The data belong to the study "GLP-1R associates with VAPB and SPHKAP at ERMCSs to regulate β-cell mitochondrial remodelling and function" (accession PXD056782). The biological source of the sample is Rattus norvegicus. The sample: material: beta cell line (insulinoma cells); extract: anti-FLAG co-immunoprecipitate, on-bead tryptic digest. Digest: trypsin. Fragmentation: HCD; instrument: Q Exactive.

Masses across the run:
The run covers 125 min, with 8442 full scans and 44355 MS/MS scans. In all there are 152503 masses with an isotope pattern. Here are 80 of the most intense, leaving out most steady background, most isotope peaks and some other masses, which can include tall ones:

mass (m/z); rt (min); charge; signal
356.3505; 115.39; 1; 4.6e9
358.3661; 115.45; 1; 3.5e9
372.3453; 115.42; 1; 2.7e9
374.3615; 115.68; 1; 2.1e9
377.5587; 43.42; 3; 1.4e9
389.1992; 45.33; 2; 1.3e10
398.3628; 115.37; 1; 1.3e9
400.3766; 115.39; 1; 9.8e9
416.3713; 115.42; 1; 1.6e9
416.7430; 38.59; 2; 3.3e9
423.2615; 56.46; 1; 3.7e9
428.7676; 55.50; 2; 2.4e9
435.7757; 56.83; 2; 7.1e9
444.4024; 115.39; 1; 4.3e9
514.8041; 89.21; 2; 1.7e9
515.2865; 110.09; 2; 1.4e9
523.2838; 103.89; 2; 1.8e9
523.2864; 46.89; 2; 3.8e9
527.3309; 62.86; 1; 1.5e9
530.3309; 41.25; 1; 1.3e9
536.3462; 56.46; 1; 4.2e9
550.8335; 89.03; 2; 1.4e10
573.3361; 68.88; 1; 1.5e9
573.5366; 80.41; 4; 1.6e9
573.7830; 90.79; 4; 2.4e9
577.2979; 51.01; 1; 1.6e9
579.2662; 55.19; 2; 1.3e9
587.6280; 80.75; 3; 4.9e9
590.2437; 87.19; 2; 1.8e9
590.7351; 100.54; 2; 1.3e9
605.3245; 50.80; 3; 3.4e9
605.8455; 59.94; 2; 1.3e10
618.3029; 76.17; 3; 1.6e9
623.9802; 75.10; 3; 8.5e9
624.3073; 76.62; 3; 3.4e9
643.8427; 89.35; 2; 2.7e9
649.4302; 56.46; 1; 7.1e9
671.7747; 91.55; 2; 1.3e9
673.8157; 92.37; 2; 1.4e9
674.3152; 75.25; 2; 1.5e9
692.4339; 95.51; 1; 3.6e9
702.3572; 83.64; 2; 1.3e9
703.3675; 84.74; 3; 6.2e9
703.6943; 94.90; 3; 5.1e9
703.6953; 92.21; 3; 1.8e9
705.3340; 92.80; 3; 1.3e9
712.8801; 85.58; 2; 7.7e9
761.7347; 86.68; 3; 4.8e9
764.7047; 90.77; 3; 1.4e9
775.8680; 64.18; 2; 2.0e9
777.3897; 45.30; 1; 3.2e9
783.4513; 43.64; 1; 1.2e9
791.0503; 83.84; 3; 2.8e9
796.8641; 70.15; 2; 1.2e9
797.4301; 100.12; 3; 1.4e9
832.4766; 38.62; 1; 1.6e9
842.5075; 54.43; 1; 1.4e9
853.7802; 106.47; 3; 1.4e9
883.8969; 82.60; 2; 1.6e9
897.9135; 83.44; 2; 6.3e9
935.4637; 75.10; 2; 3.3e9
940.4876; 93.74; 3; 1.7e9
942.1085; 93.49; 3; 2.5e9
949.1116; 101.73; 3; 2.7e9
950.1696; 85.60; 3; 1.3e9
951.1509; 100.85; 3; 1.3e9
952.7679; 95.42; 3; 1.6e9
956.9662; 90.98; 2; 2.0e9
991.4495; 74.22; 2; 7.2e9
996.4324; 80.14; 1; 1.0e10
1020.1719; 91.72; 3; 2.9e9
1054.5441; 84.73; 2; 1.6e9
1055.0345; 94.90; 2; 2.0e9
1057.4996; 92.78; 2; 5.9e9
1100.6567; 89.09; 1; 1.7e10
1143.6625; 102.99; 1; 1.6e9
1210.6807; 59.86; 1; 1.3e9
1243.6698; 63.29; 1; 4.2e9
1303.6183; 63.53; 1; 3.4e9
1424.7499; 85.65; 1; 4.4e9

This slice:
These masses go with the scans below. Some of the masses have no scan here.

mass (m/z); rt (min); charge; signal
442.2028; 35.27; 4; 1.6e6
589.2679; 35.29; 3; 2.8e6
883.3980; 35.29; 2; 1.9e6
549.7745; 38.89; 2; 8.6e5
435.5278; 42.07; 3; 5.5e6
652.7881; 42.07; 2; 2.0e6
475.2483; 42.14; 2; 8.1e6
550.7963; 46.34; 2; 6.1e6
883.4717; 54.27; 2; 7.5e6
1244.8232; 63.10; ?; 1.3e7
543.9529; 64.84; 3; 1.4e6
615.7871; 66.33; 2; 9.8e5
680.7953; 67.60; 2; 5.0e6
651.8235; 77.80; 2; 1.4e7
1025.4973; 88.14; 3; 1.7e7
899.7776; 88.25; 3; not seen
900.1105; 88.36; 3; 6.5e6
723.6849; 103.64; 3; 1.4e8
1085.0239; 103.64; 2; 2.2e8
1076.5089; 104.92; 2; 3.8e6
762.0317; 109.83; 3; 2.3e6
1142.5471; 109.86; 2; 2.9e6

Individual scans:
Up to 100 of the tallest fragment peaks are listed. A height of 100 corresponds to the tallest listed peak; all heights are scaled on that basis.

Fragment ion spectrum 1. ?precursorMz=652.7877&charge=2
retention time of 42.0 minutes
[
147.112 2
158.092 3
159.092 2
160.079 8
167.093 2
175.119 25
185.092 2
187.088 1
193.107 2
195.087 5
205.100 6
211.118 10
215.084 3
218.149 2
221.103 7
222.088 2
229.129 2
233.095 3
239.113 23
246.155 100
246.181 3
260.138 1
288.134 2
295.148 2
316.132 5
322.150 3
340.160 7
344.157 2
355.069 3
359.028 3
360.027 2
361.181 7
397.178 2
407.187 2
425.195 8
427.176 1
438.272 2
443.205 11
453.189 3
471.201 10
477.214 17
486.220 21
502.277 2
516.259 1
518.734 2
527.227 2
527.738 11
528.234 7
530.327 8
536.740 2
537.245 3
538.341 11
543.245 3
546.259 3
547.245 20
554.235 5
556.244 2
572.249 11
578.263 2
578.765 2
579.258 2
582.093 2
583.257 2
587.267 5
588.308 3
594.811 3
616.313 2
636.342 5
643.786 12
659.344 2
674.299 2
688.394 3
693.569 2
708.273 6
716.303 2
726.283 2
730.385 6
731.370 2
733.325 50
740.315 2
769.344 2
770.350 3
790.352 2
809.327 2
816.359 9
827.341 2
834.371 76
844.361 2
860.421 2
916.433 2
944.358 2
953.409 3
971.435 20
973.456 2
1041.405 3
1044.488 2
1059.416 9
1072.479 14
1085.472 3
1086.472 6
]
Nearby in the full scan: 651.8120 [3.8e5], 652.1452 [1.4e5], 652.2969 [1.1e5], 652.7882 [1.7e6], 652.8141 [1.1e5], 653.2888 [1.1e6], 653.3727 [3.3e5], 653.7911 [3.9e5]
Possible identities:
  MTTHTWGEDAR [0.99]
Peak labels:
175.12,y1
246.16,y2
361.18,y3
547.25,y5
733.33,y6
834.37,y7
971.44,y8
486.22,y8^2+
1072.48,y9
536.74,y9^2+
587.27,y10^2+
233.10,b2
471.20,b4
572.25,b5
1059.42,b9
158.09,y1-NH3
229.13,y2-NH3
344.16,y3-NH3
716.30,y6-NH3
816.36,y7-H2O
477.21,y8-H2O^2+
527.74,y9-H2O^2+
528.23,y9-NH3^2+
578.26,y10-H2O^2+
215.08,b2-H2O
316.13,b3-H2O
453.19,b4-H2O
554.24,b5-H2O
740.32,b6-H2O
1041.41,b9-H2O
205.10,a2
443.21,a4
643.79,precursor-H2O^2+
211.12,internal TH-CO
221.10,internal TH-H2O
239.11,internal TH
260.14,internal TW-CO
288.13,internal TW
322.15,internal TTH-H2O
340.16,internal TTH
425.20,internal HTW
159.09,immonium W
537.25,y9^2+ isotope
578.77,y10-H2O^2+ isotope

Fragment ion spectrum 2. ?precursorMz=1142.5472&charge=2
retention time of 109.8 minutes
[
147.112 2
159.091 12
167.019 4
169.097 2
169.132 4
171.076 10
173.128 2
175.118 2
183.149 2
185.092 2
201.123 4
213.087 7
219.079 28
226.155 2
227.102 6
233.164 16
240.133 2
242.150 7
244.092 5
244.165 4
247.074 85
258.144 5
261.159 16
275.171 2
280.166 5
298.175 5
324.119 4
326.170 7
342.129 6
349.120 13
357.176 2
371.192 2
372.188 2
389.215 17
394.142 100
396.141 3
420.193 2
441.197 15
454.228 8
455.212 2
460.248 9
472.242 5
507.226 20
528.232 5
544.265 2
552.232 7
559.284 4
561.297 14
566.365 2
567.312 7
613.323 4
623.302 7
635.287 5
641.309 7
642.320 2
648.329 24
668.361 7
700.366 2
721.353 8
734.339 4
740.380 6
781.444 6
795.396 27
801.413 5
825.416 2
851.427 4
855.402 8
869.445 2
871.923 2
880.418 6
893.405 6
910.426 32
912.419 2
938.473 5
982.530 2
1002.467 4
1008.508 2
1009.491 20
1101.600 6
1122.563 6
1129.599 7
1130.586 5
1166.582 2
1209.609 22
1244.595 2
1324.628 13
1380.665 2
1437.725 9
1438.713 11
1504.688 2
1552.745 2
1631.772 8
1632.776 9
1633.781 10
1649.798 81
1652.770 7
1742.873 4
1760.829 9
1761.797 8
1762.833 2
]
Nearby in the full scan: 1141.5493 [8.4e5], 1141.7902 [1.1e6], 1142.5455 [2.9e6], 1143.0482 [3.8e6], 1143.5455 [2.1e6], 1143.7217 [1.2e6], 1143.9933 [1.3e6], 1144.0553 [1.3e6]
Possible identities:
  DMFLQPDLDSLVDFSTANQK [0.99]
Peak labels:
147.11,y1
275.17,y2
389.22,y3
460.25,y4
561.30,y5
648.33,y6
795.40,y7
910.43,y8
1009.49,y9
1122.56,y10
1209.61,y11
1324.63,y12
1437.73,y13
1552.75,y14
1649.80,y15
247.07,b2
394.14,b3
507.23,b4
635.29,b5
258.14,y2-NH3
372.19,y3-NH3
544.27,y5-NH3
893.41,y8-NH3
1631.77,y15-H2O
1632.78,y15-NH3
1760.83,y16-NH3
880.42,y16-H2O^2+
219.08,a2
173.13,internal SL-CO
185.09,internal PD-CO
201.12,internal SL
213.09,internal PD
233.16,internal FL-CO
242.15,internal LQ
261.16,internal FL
326.17,internal PDL
441.20,internal PDLD
454.23,internal LQPD
528.23,internal PDLDS
641.31,internal PDLDSL
1633.78,y15-NH3 isotope

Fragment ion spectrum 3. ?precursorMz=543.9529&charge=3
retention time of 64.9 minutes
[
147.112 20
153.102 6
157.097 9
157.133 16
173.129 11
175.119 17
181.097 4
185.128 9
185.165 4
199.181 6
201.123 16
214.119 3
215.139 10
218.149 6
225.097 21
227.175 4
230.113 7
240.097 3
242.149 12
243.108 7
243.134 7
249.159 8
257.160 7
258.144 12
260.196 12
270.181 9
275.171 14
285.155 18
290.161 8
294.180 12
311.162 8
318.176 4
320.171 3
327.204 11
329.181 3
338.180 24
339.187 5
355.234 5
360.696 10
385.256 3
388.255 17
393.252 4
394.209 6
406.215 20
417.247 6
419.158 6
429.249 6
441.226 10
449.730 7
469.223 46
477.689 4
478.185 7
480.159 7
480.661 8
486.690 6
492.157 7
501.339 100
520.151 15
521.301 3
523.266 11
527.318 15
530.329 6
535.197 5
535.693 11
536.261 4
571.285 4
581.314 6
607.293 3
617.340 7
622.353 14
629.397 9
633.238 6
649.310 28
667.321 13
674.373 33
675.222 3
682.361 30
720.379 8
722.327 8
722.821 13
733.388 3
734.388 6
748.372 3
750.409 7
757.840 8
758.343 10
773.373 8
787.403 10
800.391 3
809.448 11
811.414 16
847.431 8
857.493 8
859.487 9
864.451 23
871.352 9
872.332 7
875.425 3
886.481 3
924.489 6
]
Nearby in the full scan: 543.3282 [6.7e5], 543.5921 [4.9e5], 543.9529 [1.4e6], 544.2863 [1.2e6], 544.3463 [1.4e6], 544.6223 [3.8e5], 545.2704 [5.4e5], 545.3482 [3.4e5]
Possible identities:
  HSLMPTVNQTQVFK [0.99]
Peak labels:
147.11,y1
294.18,y2
393.25,y3
521.30,y4
622.35,y5
750.41,y6
864.45,y7
581.31,y10^2+
225.10,b2
338.18,b3
469.22,b4
667.32,b6
733.39,y6-NH3
847.43,y7-NH3
320.17,b3-H2O
649.31,b6-H2O
748.37,b7-H2O
441.23,a4
329.18,internal TQV

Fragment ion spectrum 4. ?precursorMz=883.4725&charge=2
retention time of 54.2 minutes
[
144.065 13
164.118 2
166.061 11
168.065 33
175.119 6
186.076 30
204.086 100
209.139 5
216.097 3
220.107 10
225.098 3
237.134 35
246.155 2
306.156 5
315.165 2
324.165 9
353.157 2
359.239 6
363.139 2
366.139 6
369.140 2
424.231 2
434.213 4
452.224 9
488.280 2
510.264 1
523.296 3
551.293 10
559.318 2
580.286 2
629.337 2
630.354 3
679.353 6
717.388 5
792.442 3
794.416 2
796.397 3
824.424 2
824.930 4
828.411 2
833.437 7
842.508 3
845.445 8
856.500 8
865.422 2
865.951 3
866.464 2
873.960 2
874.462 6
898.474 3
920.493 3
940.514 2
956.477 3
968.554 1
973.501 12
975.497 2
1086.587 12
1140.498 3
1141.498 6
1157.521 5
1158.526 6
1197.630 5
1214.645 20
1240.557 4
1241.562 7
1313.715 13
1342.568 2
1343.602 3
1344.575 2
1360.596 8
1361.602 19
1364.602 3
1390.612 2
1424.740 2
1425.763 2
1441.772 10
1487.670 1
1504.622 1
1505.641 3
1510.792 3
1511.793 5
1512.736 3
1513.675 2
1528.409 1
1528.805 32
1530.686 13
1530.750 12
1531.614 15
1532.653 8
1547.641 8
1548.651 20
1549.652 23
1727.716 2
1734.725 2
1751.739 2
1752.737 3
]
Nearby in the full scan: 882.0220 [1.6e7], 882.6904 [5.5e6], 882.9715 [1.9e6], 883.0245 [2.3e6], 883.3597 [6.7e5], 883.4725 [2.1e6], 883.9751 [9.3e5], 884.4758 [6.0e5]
Possible identities: none found

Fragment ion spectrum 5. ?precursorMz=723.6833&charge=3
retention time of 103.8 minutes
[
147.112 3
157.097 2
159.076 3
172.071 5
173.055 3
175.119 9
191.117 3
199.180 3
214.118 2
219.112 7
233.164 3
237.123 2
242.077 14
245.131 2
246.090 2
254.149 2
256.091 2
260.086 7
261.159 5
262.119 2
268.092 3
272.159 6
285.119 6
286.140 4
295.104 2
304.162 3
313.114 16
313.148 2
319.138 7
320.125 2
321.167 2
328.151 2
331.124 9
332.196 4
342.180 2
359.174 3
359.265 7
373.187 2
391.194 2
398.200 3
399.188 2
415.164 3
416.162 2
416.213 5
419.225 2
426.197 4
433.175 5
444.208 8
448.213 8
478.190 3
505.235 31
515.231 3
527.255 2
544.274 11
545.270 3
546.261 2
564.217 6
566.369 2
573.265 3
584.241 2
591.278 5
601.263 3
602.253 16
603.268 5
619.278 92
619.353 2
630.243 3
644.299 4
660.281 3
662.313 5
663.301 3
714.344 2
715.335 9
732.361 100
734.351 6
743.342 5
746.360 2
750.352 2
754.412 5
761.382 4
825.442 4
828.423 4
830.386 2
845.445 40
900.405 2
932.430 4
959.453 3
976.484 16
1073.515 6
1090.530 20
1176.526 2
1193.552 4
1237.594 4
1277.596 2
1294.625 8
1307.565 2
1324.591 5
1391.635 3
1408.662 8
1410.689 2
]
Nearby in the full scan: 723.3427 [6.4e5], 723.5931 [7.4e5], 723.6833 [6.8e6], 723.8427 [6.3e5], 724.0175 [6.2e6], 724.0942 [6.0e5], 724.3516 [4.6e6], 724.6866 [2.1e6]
Possible identities:
  GDSALFAVNGFNMLINGGSER [0.99]
Peak labels:
175.12,y1
304.16,y2
391.19,y3
448.21,y4
505.24,y5
619.28,y6
732.36,y7
845.45,y8
976.48,y9
1090.53,y10
1237.59,y11
1294.63,y12
1408.66,y13
173.06,b2
260.09,b3
331.12,b4
444.21,b5
591.28,b6
662.31,b7
761.38,b8
1193.55,b12
1324.59,b13
601.26,y6-H2O
602.25,y6-NH3
714.34,y7-H2O
715.34,y7-NH3
828.42,y8-NH3
959.45,y9-NH3
1277.60,y12-NH3
1391.64,y13-NH3
242.08,b3-H2O
313.11,b4-H2O
426.20,b5-H2O
573.27,b6-H2O
644.30,b7-H2O
1176.53,b12-NH3
1307.57,b13-NH3
416.21,a5
159.08,internal SA
172.07,internal NG
191.12,internal FA-CO
214.12,internal VN
219.11,internal FA
233.16,internal LF-CO
245.13,internal ML
246.09,internal NM
254.15,internal SAL-H2O
261.16,internal LF
262.12,internal FN
272.16,internal SAL
319.14,internal NGF
332.20,internal ALF
359.17,internal NML
419.23,internal SALF

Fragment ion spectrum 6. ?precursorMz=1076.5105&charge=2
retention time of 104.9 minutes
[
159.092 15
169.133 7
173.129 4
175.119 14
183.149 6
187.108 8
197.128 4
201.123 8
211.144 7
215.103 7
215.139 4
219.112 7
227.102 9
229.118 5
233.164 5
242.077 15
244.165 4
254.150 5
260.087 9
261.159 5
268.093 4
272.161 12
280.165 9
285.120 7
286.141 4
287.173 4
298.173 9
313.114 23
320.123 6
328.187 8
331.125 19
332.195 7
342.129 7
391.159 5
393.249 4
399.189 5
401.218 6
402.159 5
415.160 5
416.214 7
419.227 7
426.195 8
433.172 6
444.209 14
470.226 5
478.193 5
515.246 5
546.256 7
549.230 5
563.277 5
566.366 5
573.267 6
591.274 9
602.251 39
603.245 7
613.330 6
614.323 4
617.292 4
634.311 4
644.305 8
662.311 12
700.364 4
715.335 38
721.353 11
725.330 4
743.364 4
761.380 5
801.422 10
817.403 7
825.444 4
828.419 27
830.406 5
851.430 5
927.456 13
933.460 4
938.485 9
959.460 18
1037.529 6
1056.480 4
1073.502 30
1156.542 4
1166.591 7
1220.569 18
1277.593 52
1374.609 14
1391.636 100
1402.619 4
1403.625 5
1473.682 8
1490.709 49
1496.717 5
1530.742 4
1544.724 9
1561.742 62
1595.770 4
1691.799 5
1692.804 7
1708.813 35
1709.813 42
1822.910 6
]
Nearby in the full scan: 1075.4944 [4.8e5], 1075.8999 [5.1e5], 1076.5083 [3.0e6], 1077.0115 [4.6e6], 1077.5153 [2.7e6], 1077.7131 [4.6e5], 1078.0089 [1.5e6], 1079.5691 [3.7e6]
Against scan 5, this peptide measures about 17.02 Da lighter. Shared peaks include scan 5's b3, b4, b5, b6, b7, b8 and y1. Shifted by that mass: scan 5's y6 to 602.25, y7 to 715.34, y8 to 828.42, y9 to 959.46, y10 to 1073.50.
Possible identities:
  GDSALFAVNGFNMLIN[Ammonia-loss]GGSER [0.70]
Peak labels:
175.12,y1
602.25,y6
715.34,y7
828.42,y8
959.46,y9
1073.50,y10
1220.57,y11
1277.59,y12
1391.64,y13
1490.71,y14
1561.74,y15
1708.81,y16
260.09,b3
331.13,b4
444.21,b5
591.27,b6
662.31,b7
761.38,b8
1056.48,y10-NH3
1374.61,y13-NH3
1473.68,y14-NH3
1544.72,y15-NH3
242.08,b3-H2O
313.11,b4-H2O
426.20,b5-H2O
573.27,b6-H2O
644.31,b7-H2O
416.21,a5
219.11,internal FA
233.16,internal LF-CO
254.15,internal SAL-H2O
261.16,internal LF
272.16,internal SAL
332.20,internal ALF
419.23,internal SALF
1709.81,y16 isotope

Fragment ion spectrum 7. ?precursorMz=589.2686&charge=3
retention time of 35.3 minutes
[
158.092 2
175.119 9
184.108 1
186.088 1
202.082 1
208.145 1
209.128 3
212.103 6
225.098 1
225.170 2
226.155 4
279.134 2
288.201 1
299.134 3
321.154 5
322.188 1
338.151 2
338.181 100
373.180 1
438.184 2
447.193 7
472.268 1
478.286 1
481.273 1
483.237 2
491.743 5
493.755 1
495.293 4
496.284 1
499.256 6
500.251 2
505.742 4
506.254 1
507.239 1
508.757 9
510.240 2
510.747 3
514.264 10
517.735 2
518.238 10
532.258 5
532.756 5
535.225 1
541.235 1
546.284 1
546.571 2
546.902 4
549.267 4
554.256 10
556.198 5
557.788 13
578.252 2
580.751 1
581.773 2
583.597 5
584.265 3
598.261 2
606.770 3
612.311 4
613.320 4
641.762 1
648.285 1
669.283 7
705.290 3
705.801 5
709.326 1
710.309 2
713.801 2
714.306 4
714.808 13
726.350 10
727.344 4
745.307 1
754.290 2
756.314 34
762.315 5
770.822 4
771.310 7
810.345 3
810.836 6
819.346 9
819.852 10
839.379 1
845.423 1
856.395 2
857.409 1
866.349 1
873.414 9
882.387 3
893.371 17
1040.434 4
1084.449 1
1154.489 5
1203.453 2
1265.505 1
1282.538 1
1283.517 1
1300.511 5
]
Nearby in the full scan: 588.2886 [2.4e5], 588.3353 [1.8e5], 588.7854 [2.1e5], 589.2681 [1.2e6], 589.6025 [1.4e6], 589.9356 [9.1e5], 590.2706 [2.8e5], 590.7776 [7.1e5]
Possible identities:
  KPNSGQNFHSDTDYR [0.99]
Peak labels:
175.12,y1
338.18,y2
554.26,y4
669.28,y5
756.31,y6
893.37,y7
447.19,y7^2+
1040.43,y8
1154.49,y9
1282.54,y10
713.80,y12^2+
770.82,y13^2+
819.35,y14^2+
546.57,y14^3+
226.16,b2
612.31,b6
726.35,b7
873.41,b8
505.74,b9^2+
606.77,b11^2+
714.81,b13^2+
158.09,y1-NH3
321.15,y2-NH3
438.18,y7-H2O^2+
1265.51,y10-NH3
705.29,y12-NH3^2+
762.32,y13-NH3^2+
810.35,y14-H2O^2+
810.84,y14-NH3^2+
208.15,b2-H2O
209.13,b2-NH3
322.19,b3-H2O
709.33,b7-NH3
856.40,b8-NH3
598.26,b11-NH3^2+
648.29,b12-H2O^2+
705.80,b13-H2O^2+
845.42,a8
583.60,precursor-NH3^3+
184.11,internal PN-CO
186.09,internal GQ
202.08,internal NS
212.10,internal PN
225.10,internal HS
299.13,internal PNS
819.85,y14^2+ isotope

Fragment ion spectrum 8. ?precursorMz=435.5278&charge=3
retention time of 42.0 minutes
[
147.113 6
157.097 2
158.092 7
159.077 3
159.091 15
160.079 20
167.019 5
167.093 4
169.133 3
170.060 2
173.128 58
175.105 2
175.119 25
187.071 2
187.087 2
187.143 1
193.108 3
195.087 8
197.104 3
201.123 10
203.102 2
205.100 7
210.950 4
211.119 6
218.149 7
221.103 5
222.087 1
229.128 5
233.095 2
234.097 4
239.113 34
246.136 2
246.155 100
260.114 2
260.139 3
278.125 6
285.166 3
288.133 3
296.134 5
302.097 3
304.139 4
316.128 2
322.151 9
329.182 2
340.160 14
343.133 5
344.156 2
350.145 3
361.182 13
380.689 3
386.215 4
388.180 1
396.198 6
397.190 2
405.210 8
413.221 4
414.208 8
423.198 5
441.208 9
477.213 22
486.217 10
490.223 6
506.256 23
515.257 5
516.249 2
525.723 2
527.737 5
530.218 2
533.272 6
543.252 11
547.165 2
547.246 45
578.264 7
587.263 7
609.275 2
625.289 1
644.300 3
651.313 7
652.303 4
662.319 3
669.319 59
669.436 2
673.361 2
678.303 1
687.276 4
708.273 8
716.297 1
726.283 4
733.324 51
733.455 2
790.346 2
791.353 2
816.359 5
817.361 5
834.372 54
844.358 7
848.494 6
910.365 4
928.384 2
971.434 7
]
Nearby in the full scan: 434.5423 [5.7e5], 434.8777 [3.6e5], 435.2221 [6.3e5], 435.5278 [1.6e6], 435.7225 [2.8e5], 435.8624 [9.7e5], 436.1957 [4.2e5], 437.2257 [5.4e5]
The same neutral mass as scan 1, in a different charge state and at about the same time. Shared peaks include that scan's y2, y3, y5, y6, y7, y8, y8^2+ and y10^2+.
Possible identities:
  MTTHTWGEDAR [0.99]
Peak labels:
175.12,y1
246.16,y2
361.18,y3
490.22,y4
547.25,y5
733.32,y6
834.37,y7
971.43,y8
486.22,y8^2+
587.26,y10^2+
233.10,b2
158.09,y1-NH3
229.13,y2-NH3
344.16,y3-NH3
716.30,y6-NH3
816.36,y7-H2O
477.21,y8-H2O^2+
527.74,y9-H2O^2+
578.26,y10-H2O^2+
316.13,b3-H2O
205.10,a2
159.08,internal GE-CO
175.11,internal TT-CO
187.07,internal GE
203.10,internal TT
211.12,internal TH-CO
221.10,internal TH-H2O
239.11,internal TH
260.14,internal TW-CO
288.13,internal TW
302.10,internal GED
322.15,internal TTH-H2O
340.16,internal TTH
441.21,internal TTHT
159.09,immonium W

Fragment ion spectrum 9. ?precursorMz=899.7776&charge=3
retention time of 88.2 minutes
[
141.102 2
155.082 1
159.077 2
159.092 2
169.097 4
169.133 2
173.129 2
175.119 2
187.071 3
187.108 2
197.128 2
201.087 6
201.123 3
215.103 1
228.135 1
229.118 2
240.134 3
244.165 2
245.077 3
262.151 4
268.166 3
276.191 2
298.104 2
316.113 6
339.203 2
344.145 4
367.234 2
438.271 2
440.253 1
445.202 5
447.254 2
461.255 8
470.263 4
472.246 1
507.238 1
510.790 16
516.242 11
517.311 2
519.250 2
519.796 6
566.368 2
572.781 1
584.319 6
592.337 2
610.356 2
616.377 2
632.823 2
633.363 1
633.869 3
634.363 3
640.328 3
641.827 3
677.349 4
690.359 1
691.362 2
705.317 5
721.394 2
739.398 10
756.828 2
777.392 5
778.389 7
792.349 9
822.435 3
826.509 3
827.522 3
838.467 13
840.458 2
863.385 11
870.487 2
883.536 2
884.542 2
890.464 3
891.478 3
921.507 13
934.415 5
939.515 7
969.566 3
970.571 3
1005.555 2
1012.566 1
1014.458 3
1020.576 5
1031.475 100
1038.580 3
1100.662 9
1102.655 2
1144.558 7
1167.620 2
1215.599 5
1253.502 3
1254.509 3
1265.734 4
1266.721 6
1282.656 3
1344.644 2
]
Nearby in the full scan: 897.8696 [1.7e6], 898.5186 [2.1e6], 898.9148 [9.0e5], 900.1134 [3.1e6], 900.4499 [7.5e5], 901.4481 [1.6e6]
Possible identities:
  VPAVATAEVTVEDAEALPAASGEQESR [0.95]
Peak labels:
175.12,y1
262.15,y2
519.25,y4
705.32,y6
792.35,y7
863.39,y8
934.42,y9
1031.48,y10
516.24,y10^2+
1144.56,y11
572.78,y11^2+
1215.60,y12
1344.64,y13
197.13,b2
268.17,b3
367.23,b4
438.27,b5
610.36,b7
739.40,b8
838.47,b9
939.52,b10
1038.58,b11
1167.62,b12
1282.66,b13
1014.46,y10-NH3
507.24,y10-H2O^2+
721.39,b8-H2O
921.51,b10-H2O
1020.58,b11-H2O
169.13,a2
141.10,internal PA-CO
159.08,internal AS
169.10,internal PA
173.13,internal VT-CO
187.07,internal DA
201.09,internal AE
201.12,internal VT
229.12,internal EV
240.13,internal PAA
245.08,internal ED
298.10,internal EDA-H2O
316.11,internal EDA
339.20,internal PAVA
344.15,internal VED
440.25,internal PAVAT

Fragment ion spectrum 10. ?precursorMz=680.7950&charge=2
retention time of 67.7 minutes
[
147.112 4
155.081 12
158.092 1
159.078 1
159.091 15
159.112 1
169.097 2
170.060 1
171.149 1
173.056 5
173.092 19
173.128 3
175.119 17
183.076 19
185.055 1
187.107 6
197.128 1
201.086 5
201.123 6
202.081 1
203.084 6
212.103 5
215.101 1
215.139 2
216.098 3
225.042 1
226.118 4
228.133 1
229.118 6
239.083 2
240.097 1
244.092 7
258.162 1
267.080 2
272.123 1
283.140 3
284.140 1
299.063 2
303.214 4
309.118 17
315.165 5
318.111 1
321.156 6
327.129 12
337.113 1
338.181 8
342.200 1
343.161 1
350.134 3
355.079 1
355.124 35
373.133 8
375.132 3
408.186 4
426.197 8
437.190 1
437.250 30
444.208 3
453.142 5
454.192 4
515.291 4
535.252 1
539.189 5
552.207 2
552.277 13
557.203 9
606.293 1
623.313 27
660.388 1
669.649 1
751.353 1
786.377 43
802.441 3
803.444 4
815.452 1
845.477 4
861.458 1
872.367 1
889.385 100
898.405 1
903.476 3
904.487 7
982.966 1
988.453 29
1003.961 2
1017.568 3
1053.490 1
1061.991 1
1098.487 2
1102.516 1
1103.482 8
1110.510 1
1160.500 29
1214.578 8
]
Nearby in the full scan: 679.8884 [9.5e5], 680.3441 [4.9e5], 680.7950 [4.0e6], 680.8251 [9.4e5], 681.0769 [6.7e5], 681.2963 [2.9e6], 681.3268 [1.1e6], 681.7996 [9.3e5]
Possible identities:
  EAGDVCYADVYR [0.99]
Peak labels:
175.12,y1
338.18,y2
437.25,y3
552.28,y4
623.31,y5
786.38,y6
889.39,y7
988.45,y8
1103.48,y9
1160.50,y10
201.09,b2
373.13,b4
158.09,y1-NH3
321.16,y2-NH3
535.25,y4-NH3
606.29,y5-NH3
872.37,y7-NH3
183.08,b2-H2O
240.10,b3-H2O
355.12,b4-H2O
454.19,b5-H2O
557.20,b6-H2O
173.09,a2
173.06,internal GD
187.11,internal DV-CO
203.08,internal VC
215.10,internal DV
239.08,internal CY-CO
244.09,internal AGD
267.08,internal CY
272.12,internal GDV
318.11,internal DVC
343.16,internal AGDV
350.13,internal YAD
375.13,internal GDVC
453.14,internal CYAD

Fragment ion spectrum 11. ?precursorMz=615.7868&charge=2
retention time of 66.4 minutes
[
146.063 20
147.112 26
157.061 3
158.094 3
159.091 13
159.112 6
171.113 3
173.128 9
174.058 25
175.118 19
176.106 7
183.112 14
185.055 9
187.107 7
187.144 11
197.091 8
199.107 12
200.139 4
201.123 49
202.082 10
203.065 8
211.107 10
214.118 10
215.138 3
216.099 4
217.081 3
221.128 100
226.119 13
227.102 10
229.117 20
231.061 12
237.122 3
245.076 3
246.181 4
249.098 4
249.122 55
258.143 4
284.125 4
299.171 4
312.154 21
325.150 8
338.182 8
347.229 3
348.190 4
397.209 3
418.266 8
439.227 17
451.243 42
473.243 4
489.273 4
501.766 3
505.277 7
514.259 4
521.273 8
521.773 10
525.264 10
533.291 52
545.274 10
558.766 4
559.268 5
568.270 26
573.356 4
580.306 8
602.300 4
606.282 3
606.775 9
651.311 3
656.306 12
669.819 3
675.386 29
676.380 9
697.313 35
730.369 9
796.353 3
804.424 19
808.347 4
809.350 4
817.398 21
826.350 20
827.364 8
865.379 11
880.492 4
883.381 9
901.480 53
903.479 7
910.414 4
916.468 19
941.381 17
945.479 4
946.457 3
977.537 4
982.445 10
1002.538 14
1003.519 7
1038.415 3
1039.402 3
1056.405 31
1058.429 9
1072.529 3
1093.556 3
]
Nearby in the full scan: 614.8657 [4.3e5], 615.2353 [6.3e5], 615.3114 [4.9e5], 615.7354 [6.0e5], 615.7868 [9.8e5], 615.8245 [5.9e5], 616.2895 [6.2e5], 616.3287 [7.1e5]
Possible identities:
  TFVSGAC[Dioxidation]DASIK [0.90]
Peak labels:
147.11,y1
347.23,y3
418.27,y4
533.29,y5
796.35,y8
883.38,y9
982.45,y10
249.12,b2
348.19,b3
865.38,y9-H2O
545.27,b6-H2O
221.13,a2
606.78,precursor-H2O^2+
216.10,internal SGA

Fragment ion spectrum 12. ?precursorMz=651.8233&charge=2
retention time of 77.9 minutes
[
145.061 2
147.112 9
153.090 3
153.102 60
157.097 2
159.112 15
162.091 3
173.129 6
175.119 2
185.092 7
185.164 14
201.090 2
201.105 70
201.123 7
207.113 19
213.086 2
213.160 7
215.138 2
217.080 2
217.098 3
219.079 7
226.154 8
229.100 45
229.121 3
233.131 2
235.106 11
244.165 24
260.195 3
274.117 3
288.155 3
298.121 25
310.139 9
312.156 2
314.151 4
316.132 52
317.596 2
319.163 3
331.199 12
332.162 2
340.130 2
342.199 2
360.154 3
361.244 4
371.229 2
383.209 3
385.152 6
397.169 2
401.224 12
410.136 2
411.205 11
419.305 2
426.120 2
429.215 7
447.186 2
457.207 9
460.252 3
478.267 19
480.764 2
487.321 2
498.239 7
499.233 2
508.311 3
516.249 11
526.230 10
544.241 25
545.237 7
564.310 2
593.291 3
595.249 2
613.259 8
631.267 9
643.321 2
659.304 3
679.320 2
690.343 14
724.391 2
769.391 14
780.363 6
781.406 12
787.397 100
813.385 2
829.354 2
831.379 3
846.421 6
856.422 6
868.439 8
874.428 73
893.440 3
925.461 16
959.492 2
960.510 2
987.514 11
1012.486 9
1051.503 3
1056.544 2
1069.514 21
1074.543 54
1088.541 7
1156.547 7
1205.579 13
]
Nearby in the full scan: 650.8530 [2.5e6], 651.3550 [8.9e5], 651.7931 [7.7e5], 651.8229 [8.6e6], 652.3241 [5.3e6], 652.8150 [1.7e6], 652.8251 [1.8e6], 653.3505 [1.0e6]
Possible identities:
  PMSISPPDFSPK [0.99]
Peak labels:
147.11,y1
244.17,y2
331.20,y3
478.27,y4
593.29,y5
690.34,y6
787.40,y7
874.43,y8
987.51,y9
1074.54,y10
1205.58,y11
229.10,b2
316.13,b3
429.22,b4
516.25,b5
226.15,y2-H2O
460.25,y4-H2O
769.39,y7-H2O
856.42,y8-H2O
298.12,b3-H2O
411.21,b4-H2O
498.24,b5-H2O
201.11,a2
401.22,a4
157.10,internal SP-CO
173.13,internal SI-CO
185.09,internal SP
201.12,internal SI
207.11,internal FS-CO
213.09,internal PD
217.10,internal FS-H2O
219.08,internal MS
235.11,internal FS
288.16,internal SIS
310.14,internal PPD
314.15,internal MSI-H2O
332.16,internal MSI
360.15,internal PDF
397.17,internal SPPD
447.19,internal PDFS
457.21,internal PPDF
544.24,internal PPDFS

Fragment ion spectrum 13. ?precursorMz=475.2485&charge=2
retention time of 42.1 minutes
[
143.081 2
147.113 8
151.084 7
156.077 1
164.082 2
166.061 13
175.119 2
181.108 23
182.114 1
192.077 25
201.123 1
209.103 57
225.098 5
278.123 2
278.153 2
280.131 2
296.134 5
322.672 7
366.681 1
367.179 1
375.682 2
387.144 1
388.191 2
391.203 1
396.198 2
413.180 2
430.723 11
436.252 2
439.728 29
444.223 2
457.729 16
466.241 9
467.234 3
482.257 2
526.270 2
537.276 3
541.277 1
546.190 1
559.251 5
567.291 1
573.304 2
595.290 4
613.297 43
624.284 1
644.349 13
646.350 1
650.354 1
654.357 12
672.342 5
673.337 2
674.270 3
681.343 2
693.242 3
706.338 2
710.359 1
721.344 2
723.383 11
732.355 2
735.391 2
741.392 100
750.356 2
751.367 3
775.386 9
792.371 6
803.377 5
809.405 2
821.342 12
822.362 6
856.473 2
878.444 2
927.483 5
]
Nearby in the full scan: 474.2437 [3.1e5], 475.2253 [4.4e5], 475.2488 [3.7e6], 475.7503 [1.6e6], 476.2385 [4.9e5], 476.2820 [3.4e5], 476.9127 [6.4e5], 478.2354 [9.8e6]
Possible identities:
  AHSEQIHK [0.70]
Peak labels:
147.11,y1
654.36,y5
741.39,y6
878.44,y7
439.73,y7^2+
209.10,b2
296.13,b3
803.38,b7
723.38,y6-H2O
430.72,y7-H2O^2+
278.12,b3-H2O
181.11,a2
775.39,a7
466.24,precursor-H2O^2+
225.10,internal HS
182.11,a2 isotope

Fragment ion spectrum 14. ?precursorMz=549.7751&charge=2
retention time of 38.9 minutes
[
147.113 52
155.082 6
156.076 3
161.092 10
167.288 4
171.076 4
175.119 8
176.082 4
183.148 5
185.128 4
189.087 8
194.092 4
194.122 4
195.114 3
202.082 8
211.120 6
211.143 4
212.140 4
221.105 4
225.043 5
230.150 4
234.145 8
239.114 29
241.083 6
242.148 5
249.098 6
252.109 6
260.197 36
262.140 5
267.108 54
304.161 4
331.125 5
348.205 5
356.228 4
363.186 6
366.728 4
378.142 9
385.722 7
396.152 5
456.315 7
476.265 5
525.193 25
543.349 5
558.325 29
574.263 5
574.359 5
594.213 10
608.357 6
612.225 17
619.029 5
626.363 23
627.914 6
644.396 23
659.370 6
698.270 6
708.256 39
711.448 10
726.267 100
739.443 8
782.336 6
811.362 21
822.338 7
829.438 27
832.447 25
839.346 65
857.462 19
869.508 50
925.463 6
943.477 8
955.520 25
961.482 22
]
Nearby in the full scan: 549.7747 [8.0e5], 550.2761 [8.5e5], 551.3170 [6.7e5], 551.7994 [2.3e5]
Possible identities:
  HEEESNILK [0.99]
Peak labels:
147.11,y1
260.20,y2
574.36,y5
832.45,y7
961.48,y8
267.11,b2
396.15,b3
525.19,b4
612.23,b5
726.27,b6
839.35,b7
943.48,y8-H2O
249.10,b2-H2O
378.14,b3-H2O
594.21,b5-H2O
708.26,b6-H2O
239.11,a2
698.27,a6
811.36,a7
202.08,internal SN
331.13,internal ESN

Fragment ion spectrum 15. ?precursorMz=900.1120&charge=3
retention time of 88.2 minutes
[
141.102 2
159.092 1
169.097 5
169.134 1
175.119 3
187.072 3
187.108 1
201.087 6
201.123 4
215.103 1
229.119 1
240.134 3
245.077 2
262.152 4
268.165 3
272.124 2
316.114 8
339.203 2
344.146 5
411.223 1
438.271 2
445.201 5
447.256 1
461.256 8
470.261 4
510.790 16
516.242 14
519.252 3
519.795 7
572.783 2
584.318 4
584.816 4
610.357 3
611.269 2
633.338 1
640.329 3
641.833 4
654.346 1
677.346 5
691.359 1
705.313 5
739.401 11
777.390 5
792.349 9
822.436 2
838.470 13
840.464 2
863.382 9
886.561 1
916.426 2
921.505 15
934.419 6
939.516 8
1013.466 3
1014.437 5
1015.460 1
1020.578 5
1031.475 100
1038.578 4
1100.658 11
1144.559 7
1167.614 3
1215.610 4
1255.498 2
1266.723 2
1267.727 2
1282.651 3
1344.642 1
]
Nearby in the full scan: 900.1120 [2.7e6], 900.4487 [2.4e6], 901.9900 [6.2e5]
Possible identities:
  VPAVATAEVTVEDAEALPAASGEQESR via the M+1 peak [0.98]
Peak labels:
175.12,y1
262.15,y2
519.25,y4
705.31,y6
792.35,y7
863.38,y8
934.42,y9
1031.48,y10
516.24,y10^2+
1144.56,y11
572.78,y11^2+
1215.61,y12
1344.64,y13
268.17,b3
438.27,b5
610.36,b7
739.40,b8
838.47,b9
939.52,b10
1038.58,b11
1167.61,b12
1282.65,b13
1013.47,y10-H2O
1014.44,y10-NH3
921.51,b10-H2O
1020.58,b11-H2O
169.13,a2
141.10,internal PA-CO
169.10,internal PA
187.07,internal DA
201.09,internal AE
201.12,internal VT
229.12,internal EV
240.13,internal PAA
245.08,internal ED
272.12,internal AEA
316.11,internal EDA
339.20,internal PAVA
344.15,internal VED
411.22,internal EALP

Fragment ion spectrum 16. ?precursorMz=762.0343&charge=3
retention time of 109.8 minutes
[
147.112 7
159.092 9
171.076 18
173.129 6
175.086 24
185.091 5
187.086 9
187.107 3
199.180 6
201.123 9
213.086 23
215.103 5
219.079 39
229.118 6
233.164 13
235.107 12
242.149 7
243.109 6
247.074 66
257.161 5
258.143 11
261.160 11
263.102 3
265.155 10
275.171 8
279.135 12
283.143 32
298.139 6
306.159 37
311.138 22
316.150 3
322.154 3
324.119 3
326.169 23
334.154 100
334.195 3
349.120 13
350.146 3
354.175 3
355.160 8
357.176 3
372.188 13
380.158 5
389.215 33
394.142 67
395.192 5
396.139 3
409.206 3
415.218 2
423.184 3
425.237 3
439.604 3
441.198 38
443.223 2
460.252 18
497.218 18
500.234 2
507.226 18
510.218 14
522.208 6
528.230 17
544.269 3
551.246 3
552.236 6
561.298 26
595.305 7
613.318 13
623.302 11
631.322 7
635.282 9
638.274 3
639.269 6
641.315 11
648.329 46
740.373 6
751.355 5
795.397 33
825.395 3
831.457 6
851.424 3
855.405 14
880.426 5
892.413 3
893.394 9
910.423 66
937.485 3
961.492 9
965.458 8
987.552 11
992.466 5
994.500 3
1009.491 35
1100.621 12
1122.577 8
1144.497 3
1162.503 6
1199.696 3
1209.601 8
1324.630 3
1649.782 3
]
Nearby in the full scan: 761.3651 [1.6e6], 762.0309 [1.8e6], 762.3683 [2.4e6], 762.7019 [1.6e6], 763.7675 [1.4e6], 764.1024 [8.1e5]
The same neutral mass as scan 2, at another charge and at about the same time. Recurring here: scan 2's y5, y6, y7, y8, y9, y10, y11 and y12.
Possible identities:
  DMFLQPDLDSLVDFSTANQK [0.99]
Peak labels:
147.11,y1
275.17,y2
389.22,y3
460.25,y4
561.30,y5
648.33,y6
795.40,y7
910.42,y8
1009.49,y9
1122.58,y10
1209.60,y11
1324.63,y12
825.40,y15^2+
247.07,b2
394.14,b3
507.23,b4
635.28,b5
1162.50,b10
257.16,y2-H2O
258.14,y2-NH3
372.19,y3-NH3
443.22,y4-NH3
544.27,y5-NH3
892.41,y8-H2O
893.39,y8-NH3
992.47,y9-NH3
880.43,y16-H2O^2+
1144.50,b10-H2O
219.08,a2
173.13,internal SL-CO
185.09,internal PD-CO
187.11,internal VD-CO
201.12,internal SL
213.09,internal PD
215.10,internal VD
229.12,internal DL
233.16,internal FL-CO
235.11,internal FS
242.15,internal LQ
243.11,internal NQ
261.16,internal FL
263.10,internal DF
298.14,internal LDS-H2O
316.15,internal LDS
326.17,internal PDL
415.22,internal DSLV
441.20,internal PDLD
528.23,internal PDLDS
641.32,internal PDLDSL

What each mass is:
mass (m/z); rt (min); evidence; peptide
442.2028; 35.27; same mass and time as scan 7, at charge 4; KPNSGQNFHSDTDYR
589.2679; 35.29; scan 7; KPNSGQNFHSDTDYR
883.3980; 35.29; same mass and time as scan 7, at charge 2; KPNSGQNFHSDTDYR
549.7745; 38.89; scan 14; HEEESNILK
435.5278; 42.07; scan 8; MTTHTWGEDAR
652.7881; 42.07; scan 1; MTTHTWGEDAR
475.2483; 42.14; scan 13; AHSEQIHK (uncertain)
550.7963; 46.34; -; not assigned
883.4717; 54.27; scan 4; not assigned
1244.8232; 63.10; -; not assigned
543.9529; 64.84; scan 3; HSLMPTVNQTQVFK
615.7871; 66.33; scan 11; TFVSGAC[Dioxidation]DASIK
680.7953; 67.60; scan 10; EAGDVCYADVYR
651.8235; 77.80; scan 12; PMSISPPDFSPK
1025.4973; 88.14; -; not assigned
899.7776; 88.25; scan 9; VPAVATAEVTVEDAEALPAASGEQESR
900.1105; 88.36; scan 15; VPAVATAEVTVEDAEALPAASGEQESR via the M+1 peak
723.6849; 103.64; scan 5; GDSALFAVNGFNMLINGGSER
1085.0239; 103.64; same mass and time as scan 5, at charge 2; GDSALFAVNGFNMLINGGSER
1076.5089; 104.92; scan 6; GDSALFAVNGFNMLIN[Ammonia-loss]GGSER (uncertain)
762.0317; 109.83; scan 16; DMFLQPDLDSLVDFSTANQK
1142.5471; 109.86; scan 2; DMFLQPDLDSLVDFSTANQK